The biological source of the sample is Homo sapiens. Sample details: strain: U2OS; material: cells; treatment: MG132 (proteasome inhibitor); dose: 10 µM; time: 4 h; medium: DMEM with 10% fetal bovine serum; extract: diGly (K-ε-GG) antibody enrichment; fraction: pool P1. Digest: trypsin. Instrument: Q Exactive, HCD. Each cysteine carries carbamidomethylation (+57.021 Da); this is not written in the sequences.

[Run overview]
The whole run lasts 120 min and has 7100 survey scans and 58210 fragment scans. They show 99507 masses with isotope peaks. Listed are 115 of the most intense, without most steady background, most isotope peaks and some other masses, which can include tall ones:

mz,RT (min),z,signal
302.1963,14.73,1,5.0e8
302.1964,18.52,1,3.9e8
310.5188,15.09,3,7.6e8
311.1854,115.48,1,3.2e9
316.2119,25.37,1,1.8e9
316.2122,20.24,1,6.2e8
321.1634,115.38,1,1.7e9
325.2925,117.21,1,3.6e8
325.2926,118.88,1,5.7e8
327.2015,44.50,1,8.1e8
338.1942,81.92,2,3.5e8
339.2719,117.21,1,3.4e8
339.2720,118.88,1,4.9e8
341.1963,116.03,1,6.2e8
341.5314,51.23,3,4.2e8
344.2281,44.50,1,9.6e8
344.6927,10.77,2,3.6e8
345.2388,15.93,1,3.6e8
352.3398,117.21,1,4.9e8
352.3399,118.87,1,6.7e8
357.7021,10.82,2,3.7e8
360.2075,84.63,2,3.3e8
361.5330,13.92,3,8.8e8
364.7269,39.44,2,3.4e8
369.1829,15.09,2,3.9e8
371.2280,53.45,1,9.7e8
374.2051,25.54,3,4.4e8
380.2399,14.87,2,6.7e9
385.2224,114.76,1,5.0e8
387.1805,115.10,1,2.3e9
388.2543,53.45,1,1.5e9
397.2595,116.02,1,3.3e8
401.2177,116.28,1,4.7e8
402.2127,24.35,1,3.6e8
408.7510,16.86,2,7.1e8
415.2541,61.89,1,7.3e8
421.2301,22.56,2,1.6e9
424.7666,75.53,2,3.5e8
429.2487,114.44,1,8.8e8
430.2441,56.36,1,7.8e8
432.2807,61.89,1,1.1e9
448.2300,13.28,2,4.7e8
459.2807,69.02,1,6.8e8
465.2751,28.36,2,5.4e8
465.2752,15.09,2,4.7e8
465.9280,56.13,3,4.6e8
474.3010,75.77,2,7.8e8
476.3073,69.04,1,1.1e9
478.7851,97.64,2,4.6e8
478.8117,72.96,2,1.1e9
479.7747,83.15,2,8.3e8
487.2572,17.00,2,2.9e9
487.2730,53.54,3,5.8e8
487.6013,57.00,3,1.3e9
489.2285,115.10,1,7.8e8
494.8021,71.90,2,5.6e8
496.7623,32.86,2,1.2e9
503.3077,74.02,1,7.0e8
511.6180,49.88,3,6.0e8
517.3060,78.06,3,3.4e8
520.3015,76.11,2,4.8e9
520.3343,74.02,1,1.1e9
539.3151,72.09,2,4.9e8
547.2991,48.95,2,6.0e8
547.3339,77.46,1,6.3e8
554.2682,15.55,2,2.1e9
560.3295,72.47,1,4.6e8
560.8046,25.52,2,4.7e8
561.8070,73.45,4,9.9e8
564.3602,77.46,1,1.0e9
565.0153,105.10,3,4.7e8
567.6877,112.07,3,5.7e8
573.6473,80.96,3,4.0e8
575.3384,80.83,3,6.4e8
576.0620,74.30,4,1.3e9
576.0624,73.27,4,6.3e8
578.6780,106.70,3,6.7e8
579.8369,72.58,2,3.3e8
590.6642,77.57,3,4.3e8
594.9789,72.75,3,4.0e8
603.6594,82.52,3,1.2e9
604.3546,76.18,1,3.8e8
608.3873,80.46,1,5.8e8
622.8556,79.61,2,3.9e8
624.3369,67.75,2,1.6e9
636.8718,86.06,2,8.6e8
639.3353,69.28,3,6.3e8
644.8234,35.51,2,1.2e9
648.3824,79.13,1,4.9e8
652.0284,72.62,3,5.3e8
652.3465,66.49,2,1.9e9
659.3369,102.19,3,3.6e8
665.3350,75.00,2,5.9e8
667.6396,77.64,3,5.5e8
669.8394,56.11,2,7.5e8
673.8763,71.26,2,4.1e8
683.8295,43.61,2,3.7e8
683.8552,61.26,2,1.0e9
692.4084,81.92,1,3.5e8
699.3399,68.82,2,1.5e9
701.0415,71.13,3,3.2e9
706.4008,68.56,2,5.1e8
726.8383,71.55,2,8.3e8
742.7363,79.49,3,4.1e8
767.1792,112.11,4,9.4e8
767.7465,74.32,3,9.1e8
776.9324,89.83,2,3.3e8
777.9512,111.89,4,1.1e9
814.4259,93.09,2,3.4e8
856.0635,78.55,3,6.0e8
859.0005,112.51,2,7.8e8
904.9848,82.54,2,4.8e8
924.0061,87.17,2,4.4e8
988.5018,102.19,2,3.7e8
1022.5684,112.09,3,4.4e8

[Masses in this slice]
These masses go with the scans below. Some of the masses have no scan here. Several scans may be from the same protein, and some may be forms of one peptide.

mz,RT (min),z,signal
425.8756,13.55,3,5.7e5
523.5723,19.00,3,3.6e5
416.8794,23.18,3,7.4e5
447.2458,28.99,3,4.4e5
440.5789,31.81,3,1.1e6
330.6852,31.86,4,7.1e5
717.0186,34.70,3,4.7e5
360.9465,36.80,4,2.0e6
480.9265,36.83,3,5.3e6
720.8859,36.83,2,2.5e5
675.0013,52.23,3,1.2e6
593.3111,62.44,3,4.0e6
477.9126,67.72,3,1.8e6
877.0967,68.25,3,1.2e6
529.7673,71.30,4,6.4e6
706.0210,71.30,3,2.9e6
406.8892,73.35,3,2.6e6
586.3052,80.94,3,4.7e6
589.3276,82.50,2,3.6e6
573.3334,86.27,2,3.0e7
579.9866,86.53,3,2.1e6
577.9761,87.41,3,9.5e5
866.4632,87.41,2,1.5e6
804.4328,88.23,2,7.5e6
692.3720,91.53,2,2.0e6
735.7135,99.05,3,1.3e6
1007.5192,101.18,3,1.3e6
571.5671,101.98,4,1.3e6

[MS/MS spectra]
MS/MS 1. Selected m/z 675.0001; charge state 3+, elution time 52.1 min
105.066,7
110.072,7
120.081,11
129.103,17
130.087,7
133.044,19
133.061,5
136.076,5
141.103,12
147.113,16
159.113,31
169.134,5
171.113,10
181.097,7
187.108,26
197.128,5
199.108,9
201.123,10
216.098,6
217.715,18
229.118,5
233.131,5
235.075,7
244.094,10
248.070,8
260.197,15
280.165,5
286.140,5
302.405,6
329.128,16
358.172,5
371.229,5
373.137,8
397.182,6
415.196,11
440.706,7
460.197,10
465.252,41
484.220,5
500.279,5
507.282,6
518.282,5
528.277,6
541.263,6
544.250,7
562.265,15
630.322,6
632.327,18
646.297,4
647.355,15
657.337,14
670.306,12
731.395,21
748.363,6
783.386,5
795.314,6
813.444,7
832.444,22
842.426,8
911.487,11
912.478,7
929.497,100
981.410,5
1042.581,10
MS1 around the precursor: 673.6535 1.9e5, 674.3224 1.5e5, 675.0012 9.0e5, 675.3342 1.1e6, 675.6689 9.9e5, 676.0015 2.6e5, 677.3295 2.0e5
Interpreted peaks: 129.10 is y(1)-H2O, 130.09 is y(1)-NH3, 133.04 is imm C(cam), 147.11 is y(1), 159.11 is a(2), 171.11 is internal PT-CO, 181.10 is internal PT-H2O, 187.11 is b(2), 199.11 is internal PT, 201.12 is internal TV, 216.10 is internal NE-CO, 235.08 is internal SM[+15.9949], 244.09 is internal NE, 248.07 is internal SC, 260.20 is y(2), 329.13 is b(3)-H2O, 371.23 is y(3)-H2O, 373.14 is internal NEE, 460.20 is internal CGK[+114.0429], 465.25 is y(8)++, 518.28 is y(4), 541.26 is internal PTVNE, 632.33 is y(5), 646.30 is b(5), 670.31 is internal PTVNEE, 731.40 is y(6), 832.44 is y(7), 911.49 is y(8)-H2O, 912.48 is y(8)-NH3, 929.50 is y(8), 981.41 is b(8), 1042.58 is y(9)
Proposed peptide: VSCGK[+114.0429]TSM[+15.9949]LPTVNEELK
Match probability: 99%

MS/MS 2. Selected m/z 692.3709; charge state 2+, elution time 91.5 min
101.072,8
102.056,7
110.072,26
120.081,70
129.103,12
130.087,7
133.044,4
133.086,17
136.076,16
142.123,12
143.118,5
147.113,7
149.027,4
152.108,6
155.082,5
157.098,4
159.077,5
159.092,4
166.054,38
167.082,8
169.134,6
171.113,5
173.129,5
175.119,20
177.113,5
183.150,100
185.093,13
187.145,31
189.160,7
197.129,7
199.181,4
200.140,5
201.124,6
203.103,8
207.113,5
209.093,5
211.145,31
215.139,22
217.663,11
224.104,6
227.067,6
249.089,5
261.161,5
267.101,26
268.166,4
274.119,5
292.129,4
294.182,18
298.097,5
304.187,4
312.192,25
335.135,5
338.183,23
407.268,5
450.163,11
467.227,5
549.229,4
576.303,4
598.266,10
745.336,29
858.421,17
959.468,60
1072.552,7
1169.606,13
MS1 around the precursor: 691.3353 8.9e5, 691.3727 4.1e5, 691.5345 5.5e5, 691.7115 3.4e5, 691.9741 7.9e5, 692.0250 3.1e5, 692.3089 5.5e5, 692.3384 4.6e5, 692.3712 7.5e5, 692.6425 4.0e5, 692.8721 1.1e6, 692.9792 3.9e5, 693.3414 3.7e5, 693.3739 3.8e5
Interpreted peaks: 102.06 is imm E, 120.08 is imm F, 136.08 is imm Y, 175.12 is y(1), 183.15 is internal PI-CO, 187.15 is a(2), 197.13 is b(2)-H2O, 211.15 is internal PI, 215.14 is b(2), 261.16 is internal IF, 294.18 is b(3)-H2O, 312.19 is b(3), 338.18 is y(2), 407.27 is b(4)-H2O, 467.23 is y(3), 576.30 is y(9)-H2O++, 598.27 is y(4), 745.34 is y(5), 858.42 is y(6), 959.47 is y(7), 1072.55 is y(8), 1169.61 is y(9)
Proposed peptide: LTPITIFMEYR
Match probability: 99%

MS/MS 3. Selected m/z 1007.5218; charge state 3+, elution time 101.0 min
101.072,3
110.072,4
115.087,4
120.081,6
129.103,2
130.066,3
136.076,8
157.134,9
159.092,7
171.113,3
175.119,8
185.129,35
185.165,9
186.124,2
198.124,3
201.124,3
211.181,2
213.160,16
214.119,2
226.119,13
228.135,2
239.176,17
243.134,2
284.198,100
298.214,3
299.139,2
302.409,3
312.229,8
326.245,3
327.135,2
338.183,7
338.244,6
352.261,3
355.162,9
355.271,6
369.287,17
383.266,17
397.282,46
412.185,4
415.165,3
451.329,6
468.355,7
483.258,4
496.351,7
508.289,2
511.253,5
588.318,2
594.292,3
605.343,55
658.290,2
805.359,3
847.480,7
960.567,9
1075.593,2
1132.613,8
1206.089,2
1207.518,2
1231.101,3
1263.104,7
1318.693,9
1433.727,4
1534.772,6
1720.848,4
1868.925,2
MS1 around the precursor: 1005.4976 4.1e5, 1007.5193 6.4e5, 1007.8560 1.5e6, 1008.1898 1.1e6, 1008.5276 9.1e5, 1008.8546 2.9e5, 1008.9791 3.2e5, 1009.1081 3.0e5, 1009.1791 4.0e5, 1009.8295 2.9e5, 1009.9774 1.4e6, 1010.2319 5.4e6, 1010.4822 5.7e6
Interpreted peaks: 101.07 is imm Q, 120.08 is imm F, 136.08 is imm Y, 157.13 is a(2), 159.09 is imm W, 171.11 is internal GI, 175.12 is y(1), 185.13 is b(2), 185.17 is internal LV-CO, 198.12 is internal PQ-CO, 213.16 is internal LV, 226.12 is internal PQ, 284.20 is b(3), 312.23 is internal VLV, 326.25 is internal LVL, 338.18 is y(2), 355.16 is internal PQE, 369.29 is a(4), 397.28 is b(4), 412.19 is internal PQEG, 468.36 is a(5), 496.35 is b(5), 508.29 is y(4), 511.25 is internal PQEGV, 588.32 is y(5)-NH3, 605.34 is y(5), 658.29 is internal PQEGVM[+15.9949], 847.48 is y(6), 960.57 is y(7), 1075.59 is y(8), 1132.61 is y(9), 1231.10 is y(20)-CH4SO++, 1263.10 is y(20)++, 1318.69 is y(10), 1433.73 is y(11), 1534.77 is y(12), 1720.85 is y(13)
Proposed peptide: ALVLVPQEGVM[+15.9949]FWTDWGDLK[+114.0429]PGIYR
Match probability: 99%

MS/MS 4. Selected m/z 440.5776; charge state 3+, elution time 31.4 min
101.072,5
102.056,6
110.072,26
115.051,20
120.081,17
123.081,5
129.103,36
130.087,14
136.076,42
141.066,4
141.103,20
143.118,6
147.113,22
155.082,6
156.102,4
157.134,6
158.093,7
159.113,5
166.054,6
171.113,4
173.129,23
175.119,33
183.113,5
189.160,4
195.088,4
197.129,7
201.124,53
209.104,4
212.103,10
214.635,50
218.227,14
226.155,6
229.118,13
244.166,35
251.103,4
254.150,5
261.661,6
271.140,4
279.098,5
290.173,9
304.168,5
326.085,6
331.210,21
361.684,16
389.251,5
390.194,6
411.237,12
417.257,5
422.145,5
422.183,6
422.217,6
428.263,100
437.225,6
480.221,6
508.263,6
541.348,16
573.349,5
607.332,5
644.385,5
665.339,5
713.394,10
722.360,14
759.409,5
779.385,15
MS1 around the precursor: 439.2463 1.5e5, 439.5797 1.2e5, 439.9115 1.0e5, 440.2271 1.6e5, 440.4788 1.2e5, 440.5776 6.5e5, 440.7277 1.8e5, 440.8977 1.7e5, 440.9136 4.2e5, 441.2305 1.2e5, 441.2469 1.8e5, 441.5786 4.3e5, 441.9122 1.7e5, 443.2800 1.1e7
Interpreted peaks: 110.07 is imm H, 158.09 is y(1)-NH3, 175.12 is y(1), 214.64 is y(4)++, 254.15 is internal PGV, 304.17 is b(5)++, 331.21 is y(3), 390.19 is b(7)++, 411.24 is y(4)-NH3, 428.26 is y(4), 437.23 is b(3), 508.26 is b(4), 541.35 is y(5), 607.33 is b(5), 713.39 is y(7), 779.39 is b(7)
Proposed peptide: K[+114.0429]GHAVGDIPGVR
Match probability: 99%

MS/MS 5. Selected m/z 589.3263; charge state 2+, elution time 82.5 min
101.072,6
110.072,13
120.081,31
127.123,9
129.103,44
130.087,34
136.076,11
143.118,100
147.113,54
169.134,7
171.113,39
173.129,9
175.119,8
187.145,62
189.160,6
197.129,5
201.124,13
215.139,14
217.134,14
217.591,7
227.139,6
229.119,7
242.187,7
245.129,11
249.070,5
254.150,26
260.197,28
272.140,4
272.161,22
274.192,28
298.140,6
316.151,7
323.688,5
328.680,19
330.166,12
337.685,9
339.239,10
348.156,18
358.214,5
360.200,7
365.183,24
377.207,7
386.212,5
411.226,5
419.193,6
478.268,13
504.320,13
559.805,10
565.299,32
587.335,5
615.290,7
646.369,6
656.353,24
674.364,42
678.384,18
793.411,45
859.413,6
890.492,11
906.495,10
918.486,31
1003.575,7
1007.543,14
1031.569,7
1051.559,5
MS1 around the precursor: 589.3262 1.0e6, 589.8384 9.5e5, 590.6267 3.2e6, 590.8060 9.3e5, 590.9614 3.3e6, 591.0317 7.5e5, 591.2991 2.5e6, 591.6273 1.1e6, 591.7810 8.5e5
Interpreted peaks: 129.10 is y(1)-H2O, 130.09 is y(1)-NH3, 143.12 is a(2), 147.11 is y(1), 171.11 is b(2), 173.13 is internal IS-CO, 187.15 is internal IT-CO, 197.13 is internal IT-H2O, 201.12 is internal IS, 215.14 is internal IT, 229.12 is internal ID, 254.15 is b(3)-H2O, 272.16 is b(3), 298.14 is internal DIS-H2O, 316.15 is internal DIS, 330.17 is internal TID, 348.16 is y(2)-NH3, 365.18 is y(2), 419.19 is internal SLW[+31.9898], 478.27 is y(3), 565.30 is y(4), 678.38 is y(5), 793.41 is y(6), 906.50 is y(7), 1007.54 is y(8)
Proposed peptide: GITIDISLW[+31.9898]K
Match probability: 90%

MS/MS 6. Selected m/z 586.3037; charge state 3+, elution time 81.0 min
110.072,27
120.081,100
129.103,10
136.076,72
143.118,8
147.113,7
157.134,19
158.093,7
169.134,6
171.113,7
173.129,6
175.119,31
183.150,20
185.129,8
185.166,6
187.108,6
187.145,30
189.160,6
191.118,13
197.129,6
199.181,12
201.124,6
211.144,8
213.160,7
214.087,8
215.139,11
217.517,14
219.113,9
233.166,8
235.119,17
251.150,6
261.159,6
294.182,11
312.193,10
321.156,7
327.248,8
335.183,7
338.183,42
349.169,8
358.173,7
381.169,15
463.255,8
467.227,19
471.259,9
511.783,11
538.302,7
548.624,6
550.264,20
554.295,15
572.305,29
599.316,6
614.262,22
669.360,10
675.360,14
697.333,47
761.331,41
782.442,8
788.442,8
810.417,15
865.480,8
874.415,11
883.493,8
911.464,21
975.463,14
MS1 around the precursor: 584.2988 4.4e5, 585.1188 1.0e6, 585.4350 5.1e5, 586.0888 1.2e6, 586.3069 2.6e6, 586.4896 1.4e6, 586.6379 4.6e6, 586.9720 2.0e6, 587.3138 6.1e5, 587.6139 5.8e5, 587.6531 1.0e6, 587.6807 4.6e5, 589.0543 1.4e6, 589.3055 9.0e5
Relative to scan 2, the neutral mass is about 373.16 Da heavier. Recurring here: scan 2's y(1), y(2) and y(3).
Interpreted peaks: 120.08 is imm F, 136.08 is imm Y, 158.09 is y(1)-NH3, 175.12 is y(1), 183.15 is internal PI-CO, 187.15 is internal LT-CO, 197.13 is internal LT-H2O, 211.14 is internal PI, 215.14 is internal LT, 233.17 is internal IF-CO, 261.16 is internal IF, 294.18 is internal LTP-H2O, 312.19 is internal LTP, 321.16 is y(2)-NH3, 335.18 is b(5)++, 338.18 is y(2), 349.17 is y(5)-CH4SO++, 358.17 is b(2), 381.17 is y(5)++, 467.23 is y(3), 471.26 is b(3), 550.26 is y(4)-CH4SO, 554.30 is b(4)-H2O, 572.31 is b(4), 614.26 is y(4), 669.36 is b(5), 697.33 is y(5)-CH4SO, 761.33 is y(5), 782.44 is b(6), 810.42 is y(6)-CH4SO, 865.48 is b(7)-H2O, 874.42 is y(6), 883.49 is b(7), 911.46 is y(7)-CH4SO, 975.46 is y(7)
Proposed peptide: DK[+114.0429]LTPITIFM[+15.9949]EYR
Match probability: 99%

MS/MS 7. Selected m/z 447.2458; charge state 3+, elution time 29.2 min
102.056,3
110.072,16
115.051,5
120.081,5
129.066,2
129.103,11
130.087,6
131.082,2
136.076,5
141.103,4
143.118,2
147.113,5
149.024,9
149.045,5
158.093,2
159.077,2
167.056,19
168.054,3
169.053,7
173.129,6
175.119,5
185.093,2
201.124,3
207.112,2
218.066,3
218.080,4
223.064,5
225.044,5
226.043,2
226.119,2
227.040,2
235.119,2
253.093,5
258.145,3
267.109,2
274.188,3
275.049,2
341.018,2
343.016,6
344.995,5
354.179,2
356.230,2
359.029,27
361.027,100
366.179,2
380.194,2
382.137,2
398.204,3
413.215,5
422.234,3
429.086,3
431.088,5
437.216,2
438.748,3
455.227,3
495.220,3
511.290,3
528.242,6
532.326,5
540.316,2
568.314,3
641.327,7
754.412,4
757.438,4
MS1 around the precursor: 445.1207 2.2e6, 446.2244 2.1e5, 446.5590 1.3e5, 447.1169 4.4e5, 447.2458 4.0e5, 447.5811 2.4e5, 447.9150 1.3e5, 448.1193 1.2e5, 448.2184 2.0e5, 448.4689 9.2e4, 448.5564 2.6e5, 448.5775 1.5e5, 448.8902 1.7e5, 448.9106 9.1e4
Interpreted peaks: 102.06 is a(1), 110.07 is imm H, 129.10 is y(1)-H2O, 130.09 is y(1)-NH3, 147.11 is y(1), 207.11 is y(3)++, 258.15 is y(2)-H2O, 413.22 is y(3), 455.23 is b(3)-H2O, 528.24 is y(4), 568.31 is b(4)-H2O, 641.33 is y(5), 754.41 is y(6)
Proposed peptide: ETK[+114.0429]ILLDHEK
Match probability: 99%

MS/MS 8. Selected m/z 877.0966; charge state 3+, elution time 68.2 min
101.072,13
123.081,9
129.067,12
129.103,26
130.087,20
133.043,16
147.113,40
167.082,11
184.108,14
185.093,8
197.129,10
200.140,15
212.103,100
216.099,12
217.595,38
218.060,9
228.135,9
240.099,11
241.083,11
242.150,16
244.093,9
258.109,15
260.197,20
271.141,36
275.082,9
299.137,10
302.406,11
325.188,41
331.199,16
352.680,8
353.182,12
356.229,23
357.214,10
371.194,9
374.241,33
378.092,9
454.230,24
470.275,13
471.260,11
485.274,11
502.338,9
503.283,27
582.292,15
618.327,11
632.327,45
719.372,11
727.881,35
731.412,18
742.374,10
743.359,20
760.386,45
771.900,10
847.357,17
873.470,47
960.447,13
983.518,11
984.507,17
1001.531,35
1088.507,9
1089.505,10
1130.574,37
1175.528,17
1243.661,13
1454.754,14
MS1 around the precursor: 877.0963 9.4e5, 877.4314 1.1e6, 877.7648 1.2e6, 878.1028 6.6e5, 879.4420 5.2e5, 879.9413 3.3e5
Interpreted peaks: 101.07 is imm Q, 129.07 is internal GA, 129.10 is y(1)-H2O, 130.09 is y(1)-NH3, 133.04 is imm C(cam), 147.11 is y(1), 167.08 is internal SP-H2O, 184.11 is internal PN-CO, 185.09 is internal SP, 200.14 is internal NL-CO, 212.10 is internal PN, 216.10 is internal GAS, 218.06 is internal CG, 228.14 is internal NL, 240.10 is internal EQ-H2O, 242.15 is internal QL, 244.09 is internal EN, 258.11 is internal EQ, 260.20 is y(2), 275.08 is internal NC, 299.14 is internal SPN, 325.19 is internal PNL, 353.18 is internal LEQ-H2O, 356.23 is b(2), 357.21 is y(3)-NH3, 371.19 is internal LEQ, 374.24 is y(3), 378.09 is internal CGC, 454.23 is internal PNLE, 470.28 is b(3), 485.27 is y(4)-H2O, 503.28 is y(4), 582.29 is internal PNLEQ, 632.33 is y(5), 719.37 is y(12)-NH3++, 727.88 is y(12)++, 742.37 is y(6)-H2O, 743.36 is y(6)-NH3, 760.39 is y(6), 847.36 is b(6), 873.47 is y(7), 960.45 is b(7), 983.52 is y(8)-H2O, 984.51 is y(8)-NH3, 1001.53 is y(8), 1088.51 is b(9), 1089.51 is b(9) 13C, 1130.57 is y(9), 1175.53 is b(10), 1243.66 is y(10), 1454.75 is y(12)
Proposed peptide: LK[+114.0429]NCGCLGASPNLEQLQEENLK
Match probability: 99%

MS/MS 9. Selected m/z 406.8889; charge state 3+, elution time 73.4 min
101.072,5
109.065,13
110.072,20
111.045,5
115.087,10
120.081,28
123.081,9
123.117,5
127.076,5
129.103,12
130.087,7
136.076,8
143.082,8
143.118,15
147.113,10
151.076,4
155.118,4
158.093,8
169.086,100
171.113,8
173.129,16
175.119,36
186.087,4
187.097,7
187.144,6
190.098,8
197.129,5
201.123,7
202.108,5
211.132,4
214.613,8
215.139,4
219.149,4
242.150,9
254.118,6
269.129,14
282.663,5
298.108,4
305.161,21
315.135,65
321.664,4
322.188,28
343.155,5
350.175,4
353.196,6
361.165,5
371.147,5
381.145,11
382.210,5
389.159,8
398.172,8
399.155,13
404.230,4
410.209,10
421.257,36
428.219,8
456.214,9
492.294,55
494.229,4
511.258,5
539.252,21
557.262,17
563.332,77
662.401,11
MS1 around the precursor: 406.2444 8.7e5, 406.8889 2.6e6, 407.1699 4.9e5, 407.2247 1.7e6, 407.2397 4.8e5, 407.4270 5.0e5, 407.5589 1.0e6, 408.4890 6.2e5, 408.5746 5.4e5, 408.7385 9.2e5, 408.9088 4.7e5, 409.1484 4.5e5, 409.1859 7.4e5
Interpreted peaks: -
Proposed peptide: none found

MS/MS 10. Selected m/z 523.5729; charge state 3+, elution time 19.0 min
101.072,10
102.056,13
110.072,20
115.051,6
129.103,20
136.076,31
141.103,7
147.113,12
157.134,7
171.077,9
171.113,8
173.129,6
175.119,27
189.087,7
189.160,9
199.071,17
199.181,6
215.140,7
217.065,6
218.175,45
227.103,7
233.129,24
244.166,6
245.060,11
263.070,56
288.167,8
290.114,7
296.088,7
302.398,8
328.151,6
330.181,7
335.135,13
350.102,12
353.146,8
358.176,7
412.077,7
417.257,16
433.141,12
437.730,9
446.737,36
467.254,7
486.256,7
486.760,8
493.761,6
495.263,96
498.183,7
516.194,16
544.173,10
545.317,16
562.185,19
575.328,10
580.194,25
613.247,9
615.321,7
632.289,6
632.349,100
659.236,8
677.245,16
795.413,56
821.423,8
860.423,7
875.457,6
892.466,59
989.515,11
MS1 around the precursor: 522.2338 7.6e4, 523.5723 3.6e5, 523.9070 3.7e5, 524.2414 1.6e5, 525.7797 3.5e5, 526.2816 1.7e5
Interpreted peaks: 101.07 is imm Q, 102.06 is imm E, 136.08 is imm Y, 171.08 is internal ST-H2O, 175.12 is y(1), 189.09 is internal ST, 199.07 is b(2)-CH4SO, 227.10 is internal EP, 245.06 is b(2)-H2O, 263.07 is b(2), 328.15 is internal TEP, 350.10 is b(3), 358.18 is internal PPY, 417.26 is y(2), 433.14 is b(4)-H2O, 437.73 is y(6)-H2O++, 446.74 is y(6)++, 486.26 is y(7)-H2O++, 486.76 is y(7)-H2O++ 13C, 495.26 is y(7)++, 516.19 is b(5)-CH4SO, 545.32 is y(3), 562.19 is b(5)-H2O, 580.19 is b(5), 613.25 is b(6)-CH4SO, 615.32 is y(4)-NH3, 632.35 is y(4), 659.24 is b(6)-H2O, 677.25 is b(6), 795.41 is y(5), 892.47 is y(6), 989.52 is y(7)
Proposed peptide: M[+15.9949]DSTEPPYSQK[+114.0429]R
Match probability: 99%

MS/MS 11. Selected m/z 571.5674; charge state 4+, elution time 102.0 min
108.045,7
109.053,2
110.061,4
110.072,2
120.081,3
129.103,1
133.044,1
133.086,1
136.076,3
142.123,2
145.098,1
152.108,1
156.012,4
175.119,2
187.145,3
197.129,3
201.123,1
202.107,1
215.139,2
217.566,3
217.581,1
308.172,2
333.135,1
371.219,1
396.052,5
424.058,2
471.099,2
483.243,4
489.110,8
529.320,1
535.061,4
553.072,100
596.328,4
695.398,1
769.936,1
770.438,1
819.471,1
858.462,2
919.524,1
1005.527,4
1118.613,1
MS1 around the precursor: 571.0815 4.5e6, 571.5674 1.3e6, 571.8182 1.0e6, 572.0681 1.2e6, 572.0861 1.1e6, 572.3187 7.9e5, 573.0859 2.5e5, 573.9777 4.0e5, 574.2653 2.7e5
Interpreted peaks: 110.07 is imm H, 120.08 is imm F, 133.04 is imm C(cam), 136.08 is imm Y, 175.12 is y(1), 187.15 is a(2), 197.13 is b(2)-H2O, 215.14 is b(2), 483.24 is y(4), 596.33 is y(5), 695.40 is y(6), 769.94 is y(13)++, 770.44 is y(13)++ 13C, 819.47 is y(14)++, 919.52 is y(16)++, 1005.53 is y(8), 1118.61 is y(9)
Proposed peptide: LTACSLVLLGHIFYVLGNHR
Match probability: 99%

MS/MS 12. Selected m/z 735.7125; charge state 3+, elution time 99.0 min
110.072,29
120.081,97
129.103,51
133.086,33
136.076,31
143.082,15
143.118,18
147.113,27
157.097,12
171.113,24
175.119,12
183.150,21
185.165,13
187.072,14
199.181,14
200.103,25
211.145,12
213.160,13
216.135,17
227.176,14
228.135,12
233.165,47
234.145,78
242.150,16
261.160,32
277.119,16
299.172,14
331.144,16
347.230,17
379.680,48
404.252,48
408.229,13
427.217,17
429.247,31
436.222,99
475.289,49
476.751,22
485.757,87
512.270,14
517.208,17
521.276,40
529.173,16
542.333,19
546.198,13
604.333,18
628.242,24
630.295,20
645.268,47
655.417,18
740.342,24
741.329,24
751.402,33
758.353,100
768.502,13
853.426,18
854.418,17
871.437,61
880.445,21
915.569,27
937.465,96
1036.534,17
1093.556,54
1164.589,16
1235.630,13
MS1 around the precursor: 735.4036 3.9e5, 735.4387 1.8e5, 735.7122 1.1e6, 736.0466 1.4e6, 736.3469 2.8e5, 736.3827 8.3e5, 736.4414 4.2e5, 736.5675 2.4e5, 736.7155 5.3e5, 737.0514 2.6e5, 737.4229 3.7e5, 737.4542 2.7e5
Interpreted peaks: 120.08 is imm F, 129.10 is y(1)-H2O, 143.08 is internal AA, 143.12 is internal AV-CO, 147.11 is y(1), 157.10 is internal GV, 171.11 is internal AV, 185.17 is internal VL-CO, 187.07 is internal AD, 199.18 is internal LI-CO, 200.10 is b(2), 213.16 is internal VL, 216.14 is y(2)-H2O, 227.18 is internal LI, 228.14 is internal AGV, 234.15 is y(2), 242.15 is internal VAA, 277.12 is internal EF, 299.17 is internal VAAG, 331.14 is internal CAV, 347.23 is y(3), 404.25 is y(4), 475.29 is y(5), 529.17 is b(5)-NH3, 546.20 is b(5), 604.33 is y(6), 628.24 is b(6)-NH3, 645.27 is b(6), 740.34 is b(7)-H2O, 741.33 is b(7)-NH3, 751.40 is y(7), 758.35 is b(7), 853.43 is b(8)-H2O, 854.42 is b(8)-NH3, 871.44 is b(8), 880.45 is y(8), 937.47 is y(9), 1036.53 is y(10), 1093.56 is y(11), 1164.59 is y(12), 1235.63 is y(13)
Proposed peptide: QADCAVLIVAAGVGEFEAGISK
Match probability: 99%

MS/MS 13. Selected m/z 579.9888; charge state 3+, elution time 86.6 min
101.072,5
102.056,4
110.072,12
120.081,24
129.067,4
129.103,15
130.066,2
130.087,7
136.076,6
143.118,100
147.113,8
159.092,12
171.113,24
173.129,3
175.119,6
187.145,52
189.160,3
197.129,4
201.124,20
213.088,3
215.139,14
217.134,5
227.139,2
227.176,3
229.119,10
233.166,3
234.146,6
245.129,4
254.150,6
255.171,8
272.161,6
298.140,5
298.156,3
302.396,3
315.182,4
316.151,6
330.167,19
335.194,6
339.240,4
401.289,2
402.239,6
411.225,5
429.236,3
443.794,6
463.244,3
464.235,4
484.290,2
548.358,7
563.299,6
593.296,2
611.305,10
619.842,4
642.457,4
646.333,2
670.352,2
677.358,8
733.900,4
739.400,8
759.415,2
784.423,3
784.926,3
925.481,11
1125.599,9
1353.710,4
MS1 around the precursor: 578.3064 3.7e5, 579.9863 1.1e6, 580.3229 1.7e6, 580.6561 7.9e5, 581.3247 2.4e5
Against scan 5, the neutral mass is about 560.31 Da heavier. Shared peaks include that scan's b(2), b(3) and y(1). Moved by the same mass: that scan's y(2) to 925.48 (y(7) here), y(4) to 1125.60 (y(9) here), y(6) to 1353.71 (y(11) here).
Interpreted peaks: 102.06 is imm E, 120.08 is imm F, 129.10 is y(1)-H2O, 130.09 is y(1)-NH3, 143.12 is a(2), 147.11 is y(1), 171.11 is b(2), 173.13 is internal IS-CO, 187.15 is internal IT-CO, 197.13 is internal IT-H2O, 201.12 is internal IS, 215.14 is internal IT, 229.12 is internal ID, 234.15 is y(2), 254.15 is b(3)-H2O, 272.16 is b(3), 298.14 is internal DIS-H2O, 315.18 is internal WK, 316.15 is internal DIS, 330.17 is internal TID, 335.19 is y(3), 429.24 is internal IDIS, 463.24 is y(7)++, 464.24 is y(4), 563.30 is y(9)++, 593.30 is y(5)-H2O, 611.31 is y(5), 619.84 is y(10)++, 677.36 is y(11)++, 733.90 is y(12)++, 739.40 is y(6), 784.42 is y(13)++, 784.93 is y(13)++ 13C, 925.48 is y(7), 1125.60 is y(9), 1353.71 is y(11)
Proposed peptide: GITIDISLWKFETSK
Match probability: 99%

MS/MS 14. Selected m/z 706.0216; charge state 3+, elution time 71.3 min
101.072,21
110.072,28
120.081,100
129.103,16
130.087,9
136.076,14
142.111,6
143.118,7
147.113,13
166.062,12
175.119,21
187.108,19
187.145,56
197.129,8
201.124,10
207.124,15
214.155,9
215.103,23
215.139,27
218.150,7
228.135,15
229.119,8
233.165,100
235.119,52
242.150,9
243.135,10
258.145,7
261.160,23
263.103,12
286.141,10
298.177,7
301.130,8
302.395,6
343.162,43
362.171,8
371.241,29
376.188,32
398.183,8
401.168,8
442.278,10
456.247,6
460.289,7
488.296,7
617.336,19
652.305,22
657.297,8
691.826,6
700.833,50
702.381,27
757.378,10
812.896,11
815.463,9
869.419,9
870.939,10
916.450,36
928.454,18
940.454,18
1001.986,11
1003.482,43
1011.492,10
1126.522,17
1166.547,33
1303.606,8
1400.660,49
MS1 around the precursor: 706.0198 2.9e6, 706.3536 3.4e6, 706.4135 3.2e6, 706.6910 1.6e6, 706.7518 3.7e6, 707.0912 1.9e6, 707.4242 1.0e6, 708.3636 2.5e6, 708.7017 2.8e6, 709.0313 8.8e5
Interpreted peaks: 101.07 is imm Q, 110.07 is imm H, 120.08 is imm F, 136.08 is imm Y, 175.12 is y(1), 187.11 is internal DV-CO, 207.12 is internal PH-CO, 214.16 is internal QL-CO, 215.10 is internal DV, 228.14 is internal VQ, 233.17 is a(2), 235.12 is internal PH, 242.15 is internal QL, 261.16 is b(2), 263.10 is internal FD, 301.13 is internal HY, 343.16 is internal DVQ, 362.17 is internal FDV, 376.19 is b(3), 398.18 is internal PHY, 456.25 is internal DVQL, 488.30 is y(3), 617.34 is y(4), 652.31 is y(10)++, 691.83 is y(11)-H2O++, 700.83 is y(11)++, 757.38 is y(12)++, 812.90 is y(13)-NH3++, 870.94 is y(14)++, 916.45 is y(7), 928.45 is y(15)++, 1001.99 is y(16)++, 1003.48 is y(8), 1166.55 is y(9), 1303.61 is y(10), 1400.66 is y(11)
Proposed peptide: IFDVQLPHYSPSDEK[+114.0429]AR
Match probability: 99%

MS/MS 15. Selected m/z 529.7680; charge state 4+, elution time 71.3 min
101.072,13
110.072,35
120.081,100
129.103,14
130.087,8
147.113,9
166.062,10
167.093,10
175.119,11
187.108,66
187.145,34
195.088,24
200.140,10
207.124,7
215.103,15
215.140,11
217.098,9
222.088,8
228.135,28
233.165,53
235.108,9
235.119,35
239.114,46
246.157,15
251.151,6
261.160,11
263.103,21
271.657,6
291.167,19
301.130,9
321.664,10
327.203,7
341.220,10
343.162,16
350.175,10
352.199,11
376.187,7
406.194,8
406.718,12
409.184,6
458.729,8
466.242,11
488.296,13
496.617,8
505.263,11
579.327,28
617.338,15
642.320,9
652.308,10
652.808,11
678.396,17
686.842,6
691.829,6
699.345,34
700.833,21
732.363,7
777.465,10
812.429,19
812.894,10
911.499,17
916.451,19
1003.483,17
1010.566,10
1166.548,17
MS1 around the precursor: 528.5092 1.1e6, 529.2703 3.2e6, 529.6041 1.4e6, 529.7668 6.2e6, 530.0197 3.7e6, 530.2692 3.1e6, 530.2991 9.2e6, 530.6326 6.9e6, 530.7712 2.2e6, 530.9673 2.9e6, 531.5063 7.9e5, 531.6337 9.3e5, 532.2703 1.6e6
The same neutral mass as scan 14, in a different charge state and at about the same time. Shared peaks include that scan's y(1), y(3), y(4), y(7), y(8), y(9), y(10)++ and y(11)++.
Interpreted peaks: 101.07 is imm Q, 110.07 is imm H, 120.08 is imm F, 175.12 is y(1), 233.17 is a(2), 246.16 is y(2), 261.16 is b(2), 341.22 is internal VQL, 343.16 is internal DVQ, 376.19 is b(3), 458.73 is y(7)++, 488.30 is y(3), 617.34 is y(4), 652.31 is y(10)++, 652.81 is y(10)++ 13C, 691.83 is y(11)-H2O++, 700.83 is y(11)++, 732.36 is y(5), 812.89 is y(13)-NH3++, 916.45 is y(7), 1003.48 is y(8), 1166.55 is y(9)
Proposed peptide: IFDVQLPHYSPSDEK[+114.0429]AR
Match probability: 99%

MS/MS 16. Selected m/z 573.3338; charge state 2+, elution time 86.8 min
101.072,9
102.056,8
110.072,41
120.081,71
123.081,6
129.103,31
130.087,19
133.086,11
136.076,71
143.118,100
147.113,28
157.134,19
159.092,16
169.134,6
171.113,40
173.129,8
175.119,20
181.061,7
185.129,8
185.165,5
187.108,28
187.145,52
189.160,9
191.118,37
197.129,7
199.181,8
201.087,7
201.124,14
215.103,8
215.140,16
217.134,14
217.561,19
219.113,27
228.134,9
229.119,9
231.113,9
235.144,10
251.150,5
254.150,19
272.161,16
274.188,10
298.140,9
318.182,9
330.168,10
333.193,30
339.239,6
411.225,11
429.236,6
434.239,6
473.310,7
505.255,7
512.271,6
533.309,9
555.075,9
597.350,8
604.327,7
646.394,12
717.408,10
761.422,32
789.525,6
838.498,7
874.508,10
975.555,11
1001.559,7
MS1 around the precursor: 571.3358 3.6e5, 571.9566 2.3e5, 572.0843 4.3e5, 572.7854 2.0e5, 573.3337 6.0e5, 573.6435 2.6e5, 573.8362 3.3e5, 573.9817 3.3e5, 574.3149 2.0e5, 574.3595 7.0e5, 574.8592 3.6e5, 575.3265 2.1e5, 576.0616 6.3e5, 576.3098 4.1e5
Against scan 5, this peptide measures about 31.98 Da lighter. The peaks in common include that scan's b(2), b(3) and y(1). Shifted by that mass: that scan's y(2) to 333.19, y(4) to 533.31, y(5) to 646.39, y(6) to 761.42, y(7) to 874.51.
Interpreted peaks: 129.10 is y(1)-H2O, 130.09 is y(1)-NH3, 143.12 is a(2), 147.11 is y(1), 159.09 is imm W, 171.11 is b(2), 254.15 is b(3)-H2O, 272.16 is b(3), 330.17 is internal TID, 333.19 is y(2), 429.24 is internal IDIS, 533.31 is y(4), 646.39 is y(5), 761.42 is y(6), 874.51 is y(7), 975.56 is y(8)
Proposed peptide: GITIDISLWK
Match probability: 99%

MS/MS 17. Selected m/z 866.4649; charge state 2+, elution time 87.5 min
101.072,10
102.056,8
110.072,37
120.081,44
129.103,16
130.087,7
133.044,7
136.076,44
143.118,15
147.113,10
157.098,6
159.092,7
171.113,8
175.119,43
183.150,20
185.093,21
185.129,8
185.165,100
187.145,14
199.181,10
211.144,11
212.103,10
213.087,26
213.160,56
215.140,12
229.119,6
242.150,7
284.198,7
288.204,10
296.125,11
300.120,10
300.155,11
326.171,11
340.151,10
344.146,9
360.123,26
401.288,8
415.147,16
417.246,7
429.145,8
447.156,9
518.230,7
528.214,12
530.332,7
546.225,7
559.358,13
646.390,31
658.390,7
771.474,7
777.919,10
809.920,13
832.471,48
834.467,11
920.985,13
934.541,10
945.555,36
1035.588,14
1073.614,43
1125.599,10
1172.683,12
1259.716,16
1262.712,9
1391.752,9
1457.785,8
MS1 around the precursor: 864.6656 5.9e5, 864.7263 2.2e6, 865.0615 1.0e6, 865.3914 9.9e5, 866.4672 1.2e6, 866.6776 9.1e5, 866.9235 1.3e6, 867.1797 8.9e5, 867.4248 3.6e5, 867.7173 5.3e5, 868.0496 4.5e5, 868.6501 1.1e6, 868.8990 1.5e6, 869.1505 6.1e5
Interpreted peaks: 101.07 is imm Q, 159.09 is imm W, 175.12 is y(1), 183.15 is a(2), 211.14 is b(2), 288.20 is y(2), 326.17 is b(3), 360.12 is internal PDM[+15.9949], 401.29 is y(3), 447.16 is internal PDM[+15.9949]S, 546.23 is internal PDM[+15.9949]SV, 559.36 is y(5), 646.39 is y(6), 777.92 is y(14)-CH4SO++, 809.92 is y(14)++, 832.47 is y(7), 834.47 is p-CH4SO++, 945.56 is y(8), 1073.61 is y(9), 1172.68 is y(10), 1259.72 is y(11), 1457.79 is y(13)-CH4SO
Proposed peptide: IPDM[+15.9949]SVQLWSSALLR
Match probability: 90%

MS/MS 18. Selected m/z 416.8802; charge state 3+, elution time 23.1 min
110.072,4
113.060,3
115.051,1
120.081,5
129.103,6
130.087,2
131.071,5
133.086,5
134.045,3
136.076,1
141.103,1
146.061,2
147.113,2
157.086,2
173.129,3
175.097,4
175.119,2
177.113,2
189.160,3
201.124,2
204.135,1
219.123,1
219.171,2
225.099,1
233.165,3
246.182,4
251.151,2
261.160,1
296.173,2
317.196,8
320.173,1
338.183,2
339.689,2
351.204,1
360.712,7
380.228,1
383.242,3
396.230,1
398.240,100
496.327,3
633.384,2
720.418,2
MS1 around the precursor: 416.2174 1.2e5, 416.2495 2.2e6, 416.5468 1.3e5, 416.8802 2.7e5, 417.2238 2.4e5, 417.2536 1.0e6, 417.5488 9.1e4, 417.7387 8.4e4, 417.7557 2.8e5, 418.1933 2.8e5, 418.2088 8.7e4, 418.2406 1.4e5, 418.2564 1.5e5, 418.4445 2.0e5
Interpreted peaks: 120.08 is imm F, 129.10 is y(1)-H2O, 130.09 is y(1)-NH3, 147.11 is y(1), 233.17 is a(2), 261.16 is b(2)
Proposed peptide: FLNPDGSEK[+114.0429]K
Match probability: 60%

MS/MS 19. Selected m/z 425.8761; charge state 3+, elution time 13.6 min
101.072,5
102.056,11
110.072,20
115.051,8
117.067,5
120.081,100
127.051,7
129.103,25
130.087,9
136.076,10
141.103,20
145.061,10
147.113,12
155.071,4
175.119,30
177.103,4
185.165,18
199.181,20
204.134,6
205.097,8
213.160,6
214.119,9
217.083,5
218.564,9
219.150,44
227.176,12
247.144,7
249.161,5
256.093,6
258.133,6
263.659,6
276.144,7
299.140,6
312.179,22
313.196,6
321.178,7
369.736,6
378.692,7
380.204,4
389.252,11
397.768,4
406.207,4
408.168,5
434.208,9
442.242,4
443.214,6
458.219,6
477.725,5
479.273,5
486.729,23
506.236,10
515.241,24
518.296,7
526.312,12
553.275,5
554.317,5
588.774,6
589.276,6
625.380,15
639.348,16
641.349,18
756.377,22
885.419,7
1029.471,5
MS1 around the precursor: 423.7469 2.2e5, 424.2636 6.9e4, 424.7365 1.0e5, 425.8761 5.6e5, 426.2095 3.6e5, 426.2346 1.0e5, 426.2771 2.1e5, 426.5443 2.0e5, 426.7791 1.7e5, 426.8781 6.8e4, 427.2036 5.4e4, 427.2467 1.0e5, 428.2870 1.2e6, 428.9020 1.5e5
Interpreted peaks: 102.06 is imm E, 110.07 is imm H, 117.07 is internal GS-CO, 120.08 is imm F, 127.05 is internal GS-H2O, 145.06 is internal GS, 175.12 is y(1), 177.10 is internal FG-CO, 205.10 is internal FG, 217.08 is internal SE, 219.15 is a(2), 247.14 is b(2), 312.18 is y(2), 321.18 is y(4)++, 378.69 is y(5)++, 380.20 is internal K[+114.0429]H, 434.21 is y(6)-H2O++, 443.21 is y(6)++, 477.73 is y(7)-H2O++, 486.73 is y(7)++, 506.24 is y(8)-H2O++, 515.24 is y(8)++, 554.32 is y(3), 588.77 is y(9)++, 589.28 is y(9)++ 13C, 641.35 is y(4), 756.38 is y(5), 885.42 is y(6), 1029.47 is y(8)
Proposed peptide: VFGSEDSK[+114.0429]HR
Match probability: 99%

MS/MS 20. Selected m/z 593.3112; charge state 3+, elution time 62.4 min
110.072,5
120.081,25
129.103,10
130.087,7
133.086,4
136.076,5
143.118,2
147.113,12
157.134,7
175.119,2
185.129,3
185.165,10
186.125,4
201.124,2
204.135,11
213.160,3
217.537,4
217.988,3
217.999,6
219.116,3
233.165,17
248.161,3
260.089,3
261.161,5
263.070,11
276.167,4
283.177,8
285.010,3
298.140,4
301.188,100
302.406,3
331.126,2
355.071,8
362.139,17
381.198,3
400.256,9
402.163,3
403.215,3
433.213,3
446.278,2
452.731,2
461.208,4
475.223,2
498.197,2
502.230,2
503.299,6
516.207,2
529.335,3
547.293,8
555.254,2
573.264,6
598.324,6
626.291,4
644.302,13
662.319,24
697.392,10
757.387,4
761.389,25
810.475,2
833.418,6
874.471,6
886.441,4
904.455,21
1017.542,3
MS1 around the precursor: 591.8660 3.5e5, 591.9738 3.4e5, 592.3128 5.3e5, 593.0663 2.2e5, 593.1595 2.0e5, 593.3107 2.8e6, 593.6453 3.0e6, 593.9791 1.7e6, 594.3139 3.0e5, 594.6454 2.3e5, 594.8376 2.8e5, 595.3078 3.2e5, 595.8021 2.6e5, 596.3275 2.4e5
Interpreted peaks: 120.08 is imm F, 129.10 is y(1)-H2O, 130.09 is y(1)-NH3, 147.11 is y(1), 157.13 is internal AI-CO, 185.13 is internal AI, 185.17 is internal IV-CO, 186.13 is y(2)-H2O, 204.14 is y(2), 213.16 is internal IV, 233.17 is a(2), 260.09 is internal SGD, 261.16 is b(2), 263.07 is internal DM[+15.9949], 283.18 is y(3)-H2O, 301.19 is y(3), 331.13 is internal SGDA, 362.14 is internal VDM[+15.9949], 381.20 is y(7)++, 400.26 is y(4), 452.73 is b(8)++, 461.21 is internal VDM[+15.9949]V, 475.22 is internal IVDM[+15.9949], 502.23 is internal K[+114.0429]SGD, 503.30 is b(3), 547.29 is y(5), 598.32 is y(6)-CH4SO, 662.32 is y(6), 697.39 is y(7)-CH4SO, 761.39 is y(7), 810.48 is y(8)-CH4SO, 833.42 is b(7), 874.47 is y(8), 886.44 is b(8)-H2O, 904.46 is b(8), 1017.54 is b(9)
Proposed peptide: FLK[+114.0429]SGDAAIVDM[+15.9949]VPGK
Match probability: 99%

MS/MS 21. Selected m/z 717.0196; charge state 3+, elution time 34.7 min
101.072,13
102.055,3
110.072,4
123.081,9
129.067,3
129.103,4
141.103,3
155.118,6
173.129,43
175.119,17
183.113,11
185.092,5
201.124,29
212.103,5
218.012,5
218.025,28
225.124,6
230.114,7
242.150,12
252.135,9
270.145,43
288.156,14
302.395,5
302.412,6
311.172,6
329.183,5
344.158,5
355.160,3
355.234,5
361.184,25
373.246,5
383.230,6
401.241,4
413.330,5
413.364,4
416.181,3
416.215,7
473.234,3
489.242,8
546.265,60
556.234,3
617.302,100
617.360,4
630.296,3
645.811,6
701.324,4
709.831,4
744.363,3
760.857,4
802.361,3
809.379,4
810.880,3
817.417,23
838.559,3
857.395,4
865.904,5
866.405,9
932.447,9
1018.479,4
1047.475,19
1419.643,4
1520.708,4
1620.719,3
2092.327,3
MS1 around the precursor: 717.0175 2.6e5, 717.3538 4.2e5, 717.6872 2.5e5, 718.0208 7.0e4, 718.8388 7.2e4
Interpreted peaks: 101.07 is imm Q, 102.06 is imm E, 129.07 is internal AG, 173.13 is a(2), 175.12 is y(1), 183.11 is b(2)-H2O, 201.12 is b(2), 212.10 is internal QT-H2O, 230.11 is internal QT, 242.15 is internal LQ, 270.15 is b(3)-H2O, 288.16 is b(3), 311.17 is internal SLQ-H2O, 329.18 is internal SLQ, 344.16 is y(3)-NH3, 361.18 is y(3), 373.25 is a(4), 383.23 is b(4)-H2O, 401.24 is b(4), 416.22 is internal SSLQ, 473.23 is internal TEK[+114.0429], 489.24 is y(4), 546.27 is y(5), 617.30 is y(6), 701.32 is y(12)-NH3++, 709.83 is y(12)++, 802.36 is y(14)-NH3++, 810.88 is y(14)++, 817.42 is y(8), 865.90 is y(15)-H2O++, 866.41 is y(15)-H2O++ 13C, 932.45 is y(9), 1018.48 is y(18)++, 1047.48 is y(10)
Proposed peptide: ISSLQTTEK[+114.0429]N[+0.9840]DTVAGQGER
Match probability: 90%

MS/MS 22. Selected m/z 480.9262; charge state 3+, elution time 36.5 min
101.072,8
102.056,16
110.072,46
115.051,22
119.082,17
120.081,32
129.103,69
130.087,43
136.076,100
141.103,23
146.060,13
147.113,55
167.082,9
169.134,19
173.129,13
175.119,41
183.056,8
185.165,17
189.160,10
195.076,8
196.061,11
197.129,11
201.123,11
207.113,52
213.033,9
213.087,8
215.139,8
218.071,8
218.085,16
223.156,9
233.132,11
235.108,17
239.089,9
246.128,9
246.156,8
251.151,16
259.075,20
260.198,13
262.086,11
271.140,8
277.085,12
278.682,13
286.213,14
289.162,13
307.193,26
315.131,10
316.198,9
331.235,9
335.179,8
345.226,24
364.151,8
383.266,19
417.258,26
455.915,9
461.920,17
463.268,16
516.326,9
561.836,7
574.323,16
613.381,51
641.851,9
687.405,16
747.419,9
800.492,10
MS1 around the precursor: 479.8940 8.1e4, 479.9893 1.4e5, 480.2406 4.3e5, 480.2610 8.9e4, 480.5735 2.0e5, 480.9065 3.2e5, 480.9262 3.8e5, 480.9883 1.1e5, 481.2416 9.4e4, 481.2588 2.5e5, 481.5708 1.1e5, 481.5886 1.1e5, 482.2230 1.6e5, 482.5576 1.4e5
Interpreted peaks: 102.06 is imm E, 110.07 is imm H, 129.10 is y(1)-H2O, 130.09 is y(1)-NH3, 147.11 is y(1), 260.20 is y(2), 262.09 is b(2), 331.24 is y(3), 574.32 is y(5), 687.41 is y(6), 800.49 is y(7)
Proposed peptide: TCK[+114.0429]HLLNEALK
Match probability: 99%

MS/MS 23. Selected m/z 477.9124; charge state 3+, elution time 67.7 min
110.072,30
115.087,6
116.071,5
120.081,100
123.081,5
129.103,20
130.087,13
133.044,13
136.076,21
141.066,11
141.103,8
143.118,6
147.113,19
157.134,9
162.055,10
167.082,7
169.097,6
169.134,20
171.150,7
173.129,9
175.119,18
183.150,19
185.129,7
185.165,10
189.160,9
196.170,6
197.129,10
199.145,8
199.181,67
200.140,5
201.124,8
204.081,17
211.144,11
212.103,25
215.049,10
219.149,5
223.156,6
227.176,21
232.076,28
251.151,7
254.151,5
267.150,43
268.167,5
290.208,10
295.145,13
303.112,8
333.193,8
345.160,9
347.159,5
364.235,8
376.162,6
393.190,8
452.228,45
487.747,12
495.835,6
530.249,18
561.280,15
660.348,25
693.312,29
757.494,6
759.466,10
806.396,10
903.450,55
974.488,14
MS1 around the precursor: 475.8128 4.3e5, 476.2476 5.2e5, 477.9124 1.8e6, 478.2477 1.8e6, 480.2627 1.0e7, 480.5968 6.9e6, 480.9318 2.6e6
Interpreted peaks: 110.07 is imm H, 133.04 is imm C(cam), 136.08 is imm Y, 175.12 is y(1), 199.18 is a(2), 227.18 is b(2), 303.11 is internal ACA, 345.16 is internal LAC, 347.16 is y(4)++, 376.16 is y(2)-NH3, 393.19 is y(2), 452.23 is y(6)++, 487.75 is y(7)++, 530.25 is y(3), 693.31 is y(4), 806.40 is y(5), 903.45 is y(6), 974.49 is y(7)
Proposed peptide: ILACAPLYHW[+31.9898]R
Match probability: 90%

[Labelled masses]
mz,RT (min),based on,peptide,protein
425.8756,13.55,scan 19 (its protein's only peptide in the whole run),VFGSEDSK[+114.0429]HR,ADGRD1 (rests on one peptide)
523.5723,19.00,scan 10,M[+15.9949]DSTEPPYSQK[+114.0429]R,EEF1A1 (or a close relative)
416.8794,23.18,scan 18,FLNPDGSEK[+114.0429]K (uncertain),"PTGIS, if the peptide is right"
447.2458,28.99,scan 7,ETK[+114.0429]ILLDHEK,RARS1
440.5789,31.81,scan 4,K[+114.0429]GHAVGDIPGVR,RPS23
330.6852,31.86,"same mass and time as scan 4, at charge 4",K[+114.0429]GHAVGDIPGVR,RPS23
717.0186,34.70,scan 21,ISSLQTTEK[+114.0429]N[+0.9840]DTVAGQGER,ITGAV
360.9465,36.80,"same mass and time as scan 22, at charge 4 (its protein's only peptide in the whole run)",TCK[+114.0429]HLLNEALK,KLHL28 (rests on one peptide)
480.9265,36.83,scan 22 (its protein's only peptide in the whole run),TCK[+114.0429]HLLNEALK,KLHL28 (rests on one peptide)
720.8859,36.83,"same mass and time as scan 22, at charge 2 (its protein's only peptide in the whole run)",TCK[+114.0429]HLLNEALK,KLHL28 (rests on one peptide)
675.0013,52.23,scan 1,VSCGK[+114.0429]TSM[+15.9949]LPTVNEELK,CALHM5
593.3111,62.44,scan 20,FLK[+114.0429]SGDAAIVDM[+15.9949]VPGK,EEF1A1 (or a close relative)
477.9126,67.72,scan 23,ILACAPLYHW[+31.9898]R,ITGAV
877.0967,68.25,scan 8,LK[+114.0429]NCGCLGASPNLEQLQEENLK,RARS1
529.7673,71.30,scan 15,IFDVQLPHYSPSDEK[+114.0429]AR,PTGIS
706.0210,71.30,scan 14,IFDVQLPHYSPSDEK[+114.0429]AR,PTGIS
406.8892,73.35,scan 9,unassigned,-
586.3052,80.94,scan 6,DK[+114.0429]LTPITIFM[+15.9949]EYR,ITGAV
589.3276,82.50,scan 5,GITIDISLW[+31.9898]K,EEF1A1 (or a close relative)
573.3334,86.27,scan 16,GITIDISLWK,EEF1A1 (or a close relative)
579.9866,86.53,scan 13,GITIDISLWKFETSK,EEF1A1 (or a close relative)
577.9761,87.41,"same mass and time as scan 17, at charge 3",IPDM[+15.9949]SVQLWSSALLR,MAU2
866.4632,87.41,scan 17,IPDM[+15.9949]SVQLWSSALLR,MAU2
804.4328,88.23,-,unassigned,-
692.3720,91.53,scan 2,LTPITIFMEYR,ITGAV
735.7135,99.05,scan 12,QADCAVLIVAAGVGEFEAGISK,EEF1A1 (or a close relative)
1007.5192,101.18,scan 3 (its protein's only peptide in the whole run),ALVLVPQEGVM[+15.9949]FWTDWGDLK[+114.0429]PGIYR,SORL1 (rests on one peptide)
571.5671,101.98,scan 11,LTACSLVLLGHIFYVLGNHR,MAU2

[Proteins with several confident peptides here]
- Scans 2, 6, 21 and 23: 4 peptides of Integrin alpha-V (ITGAV, P06756). These scans cover residues 135-145, 580-592 and 865-883 of its 1048 residues.
- Scans 5, 10, 12, 13, 16 and 20: 5 peptides of Elongation factor 1-alpha 1 (EEF1A1, P68104). These scans cover residues 70-84, 108-129, 155-166 and 393-408 of its 462 residues. Each could also come from a close relative.
- Scans 7 and 8: 2 peptides of Arginine--tRNA ligase, cytoplasmic (RARS1, P54136). These scans cover residues 29-50 and 561-570 of its 660 residues.
- Scans 11 and 17: 2 peptides of MAU2 chromatid cohesion factor homolog (MAU2, Q9Y6X3). These scans cover residues 497-516 and 532-546 of its 613 residues.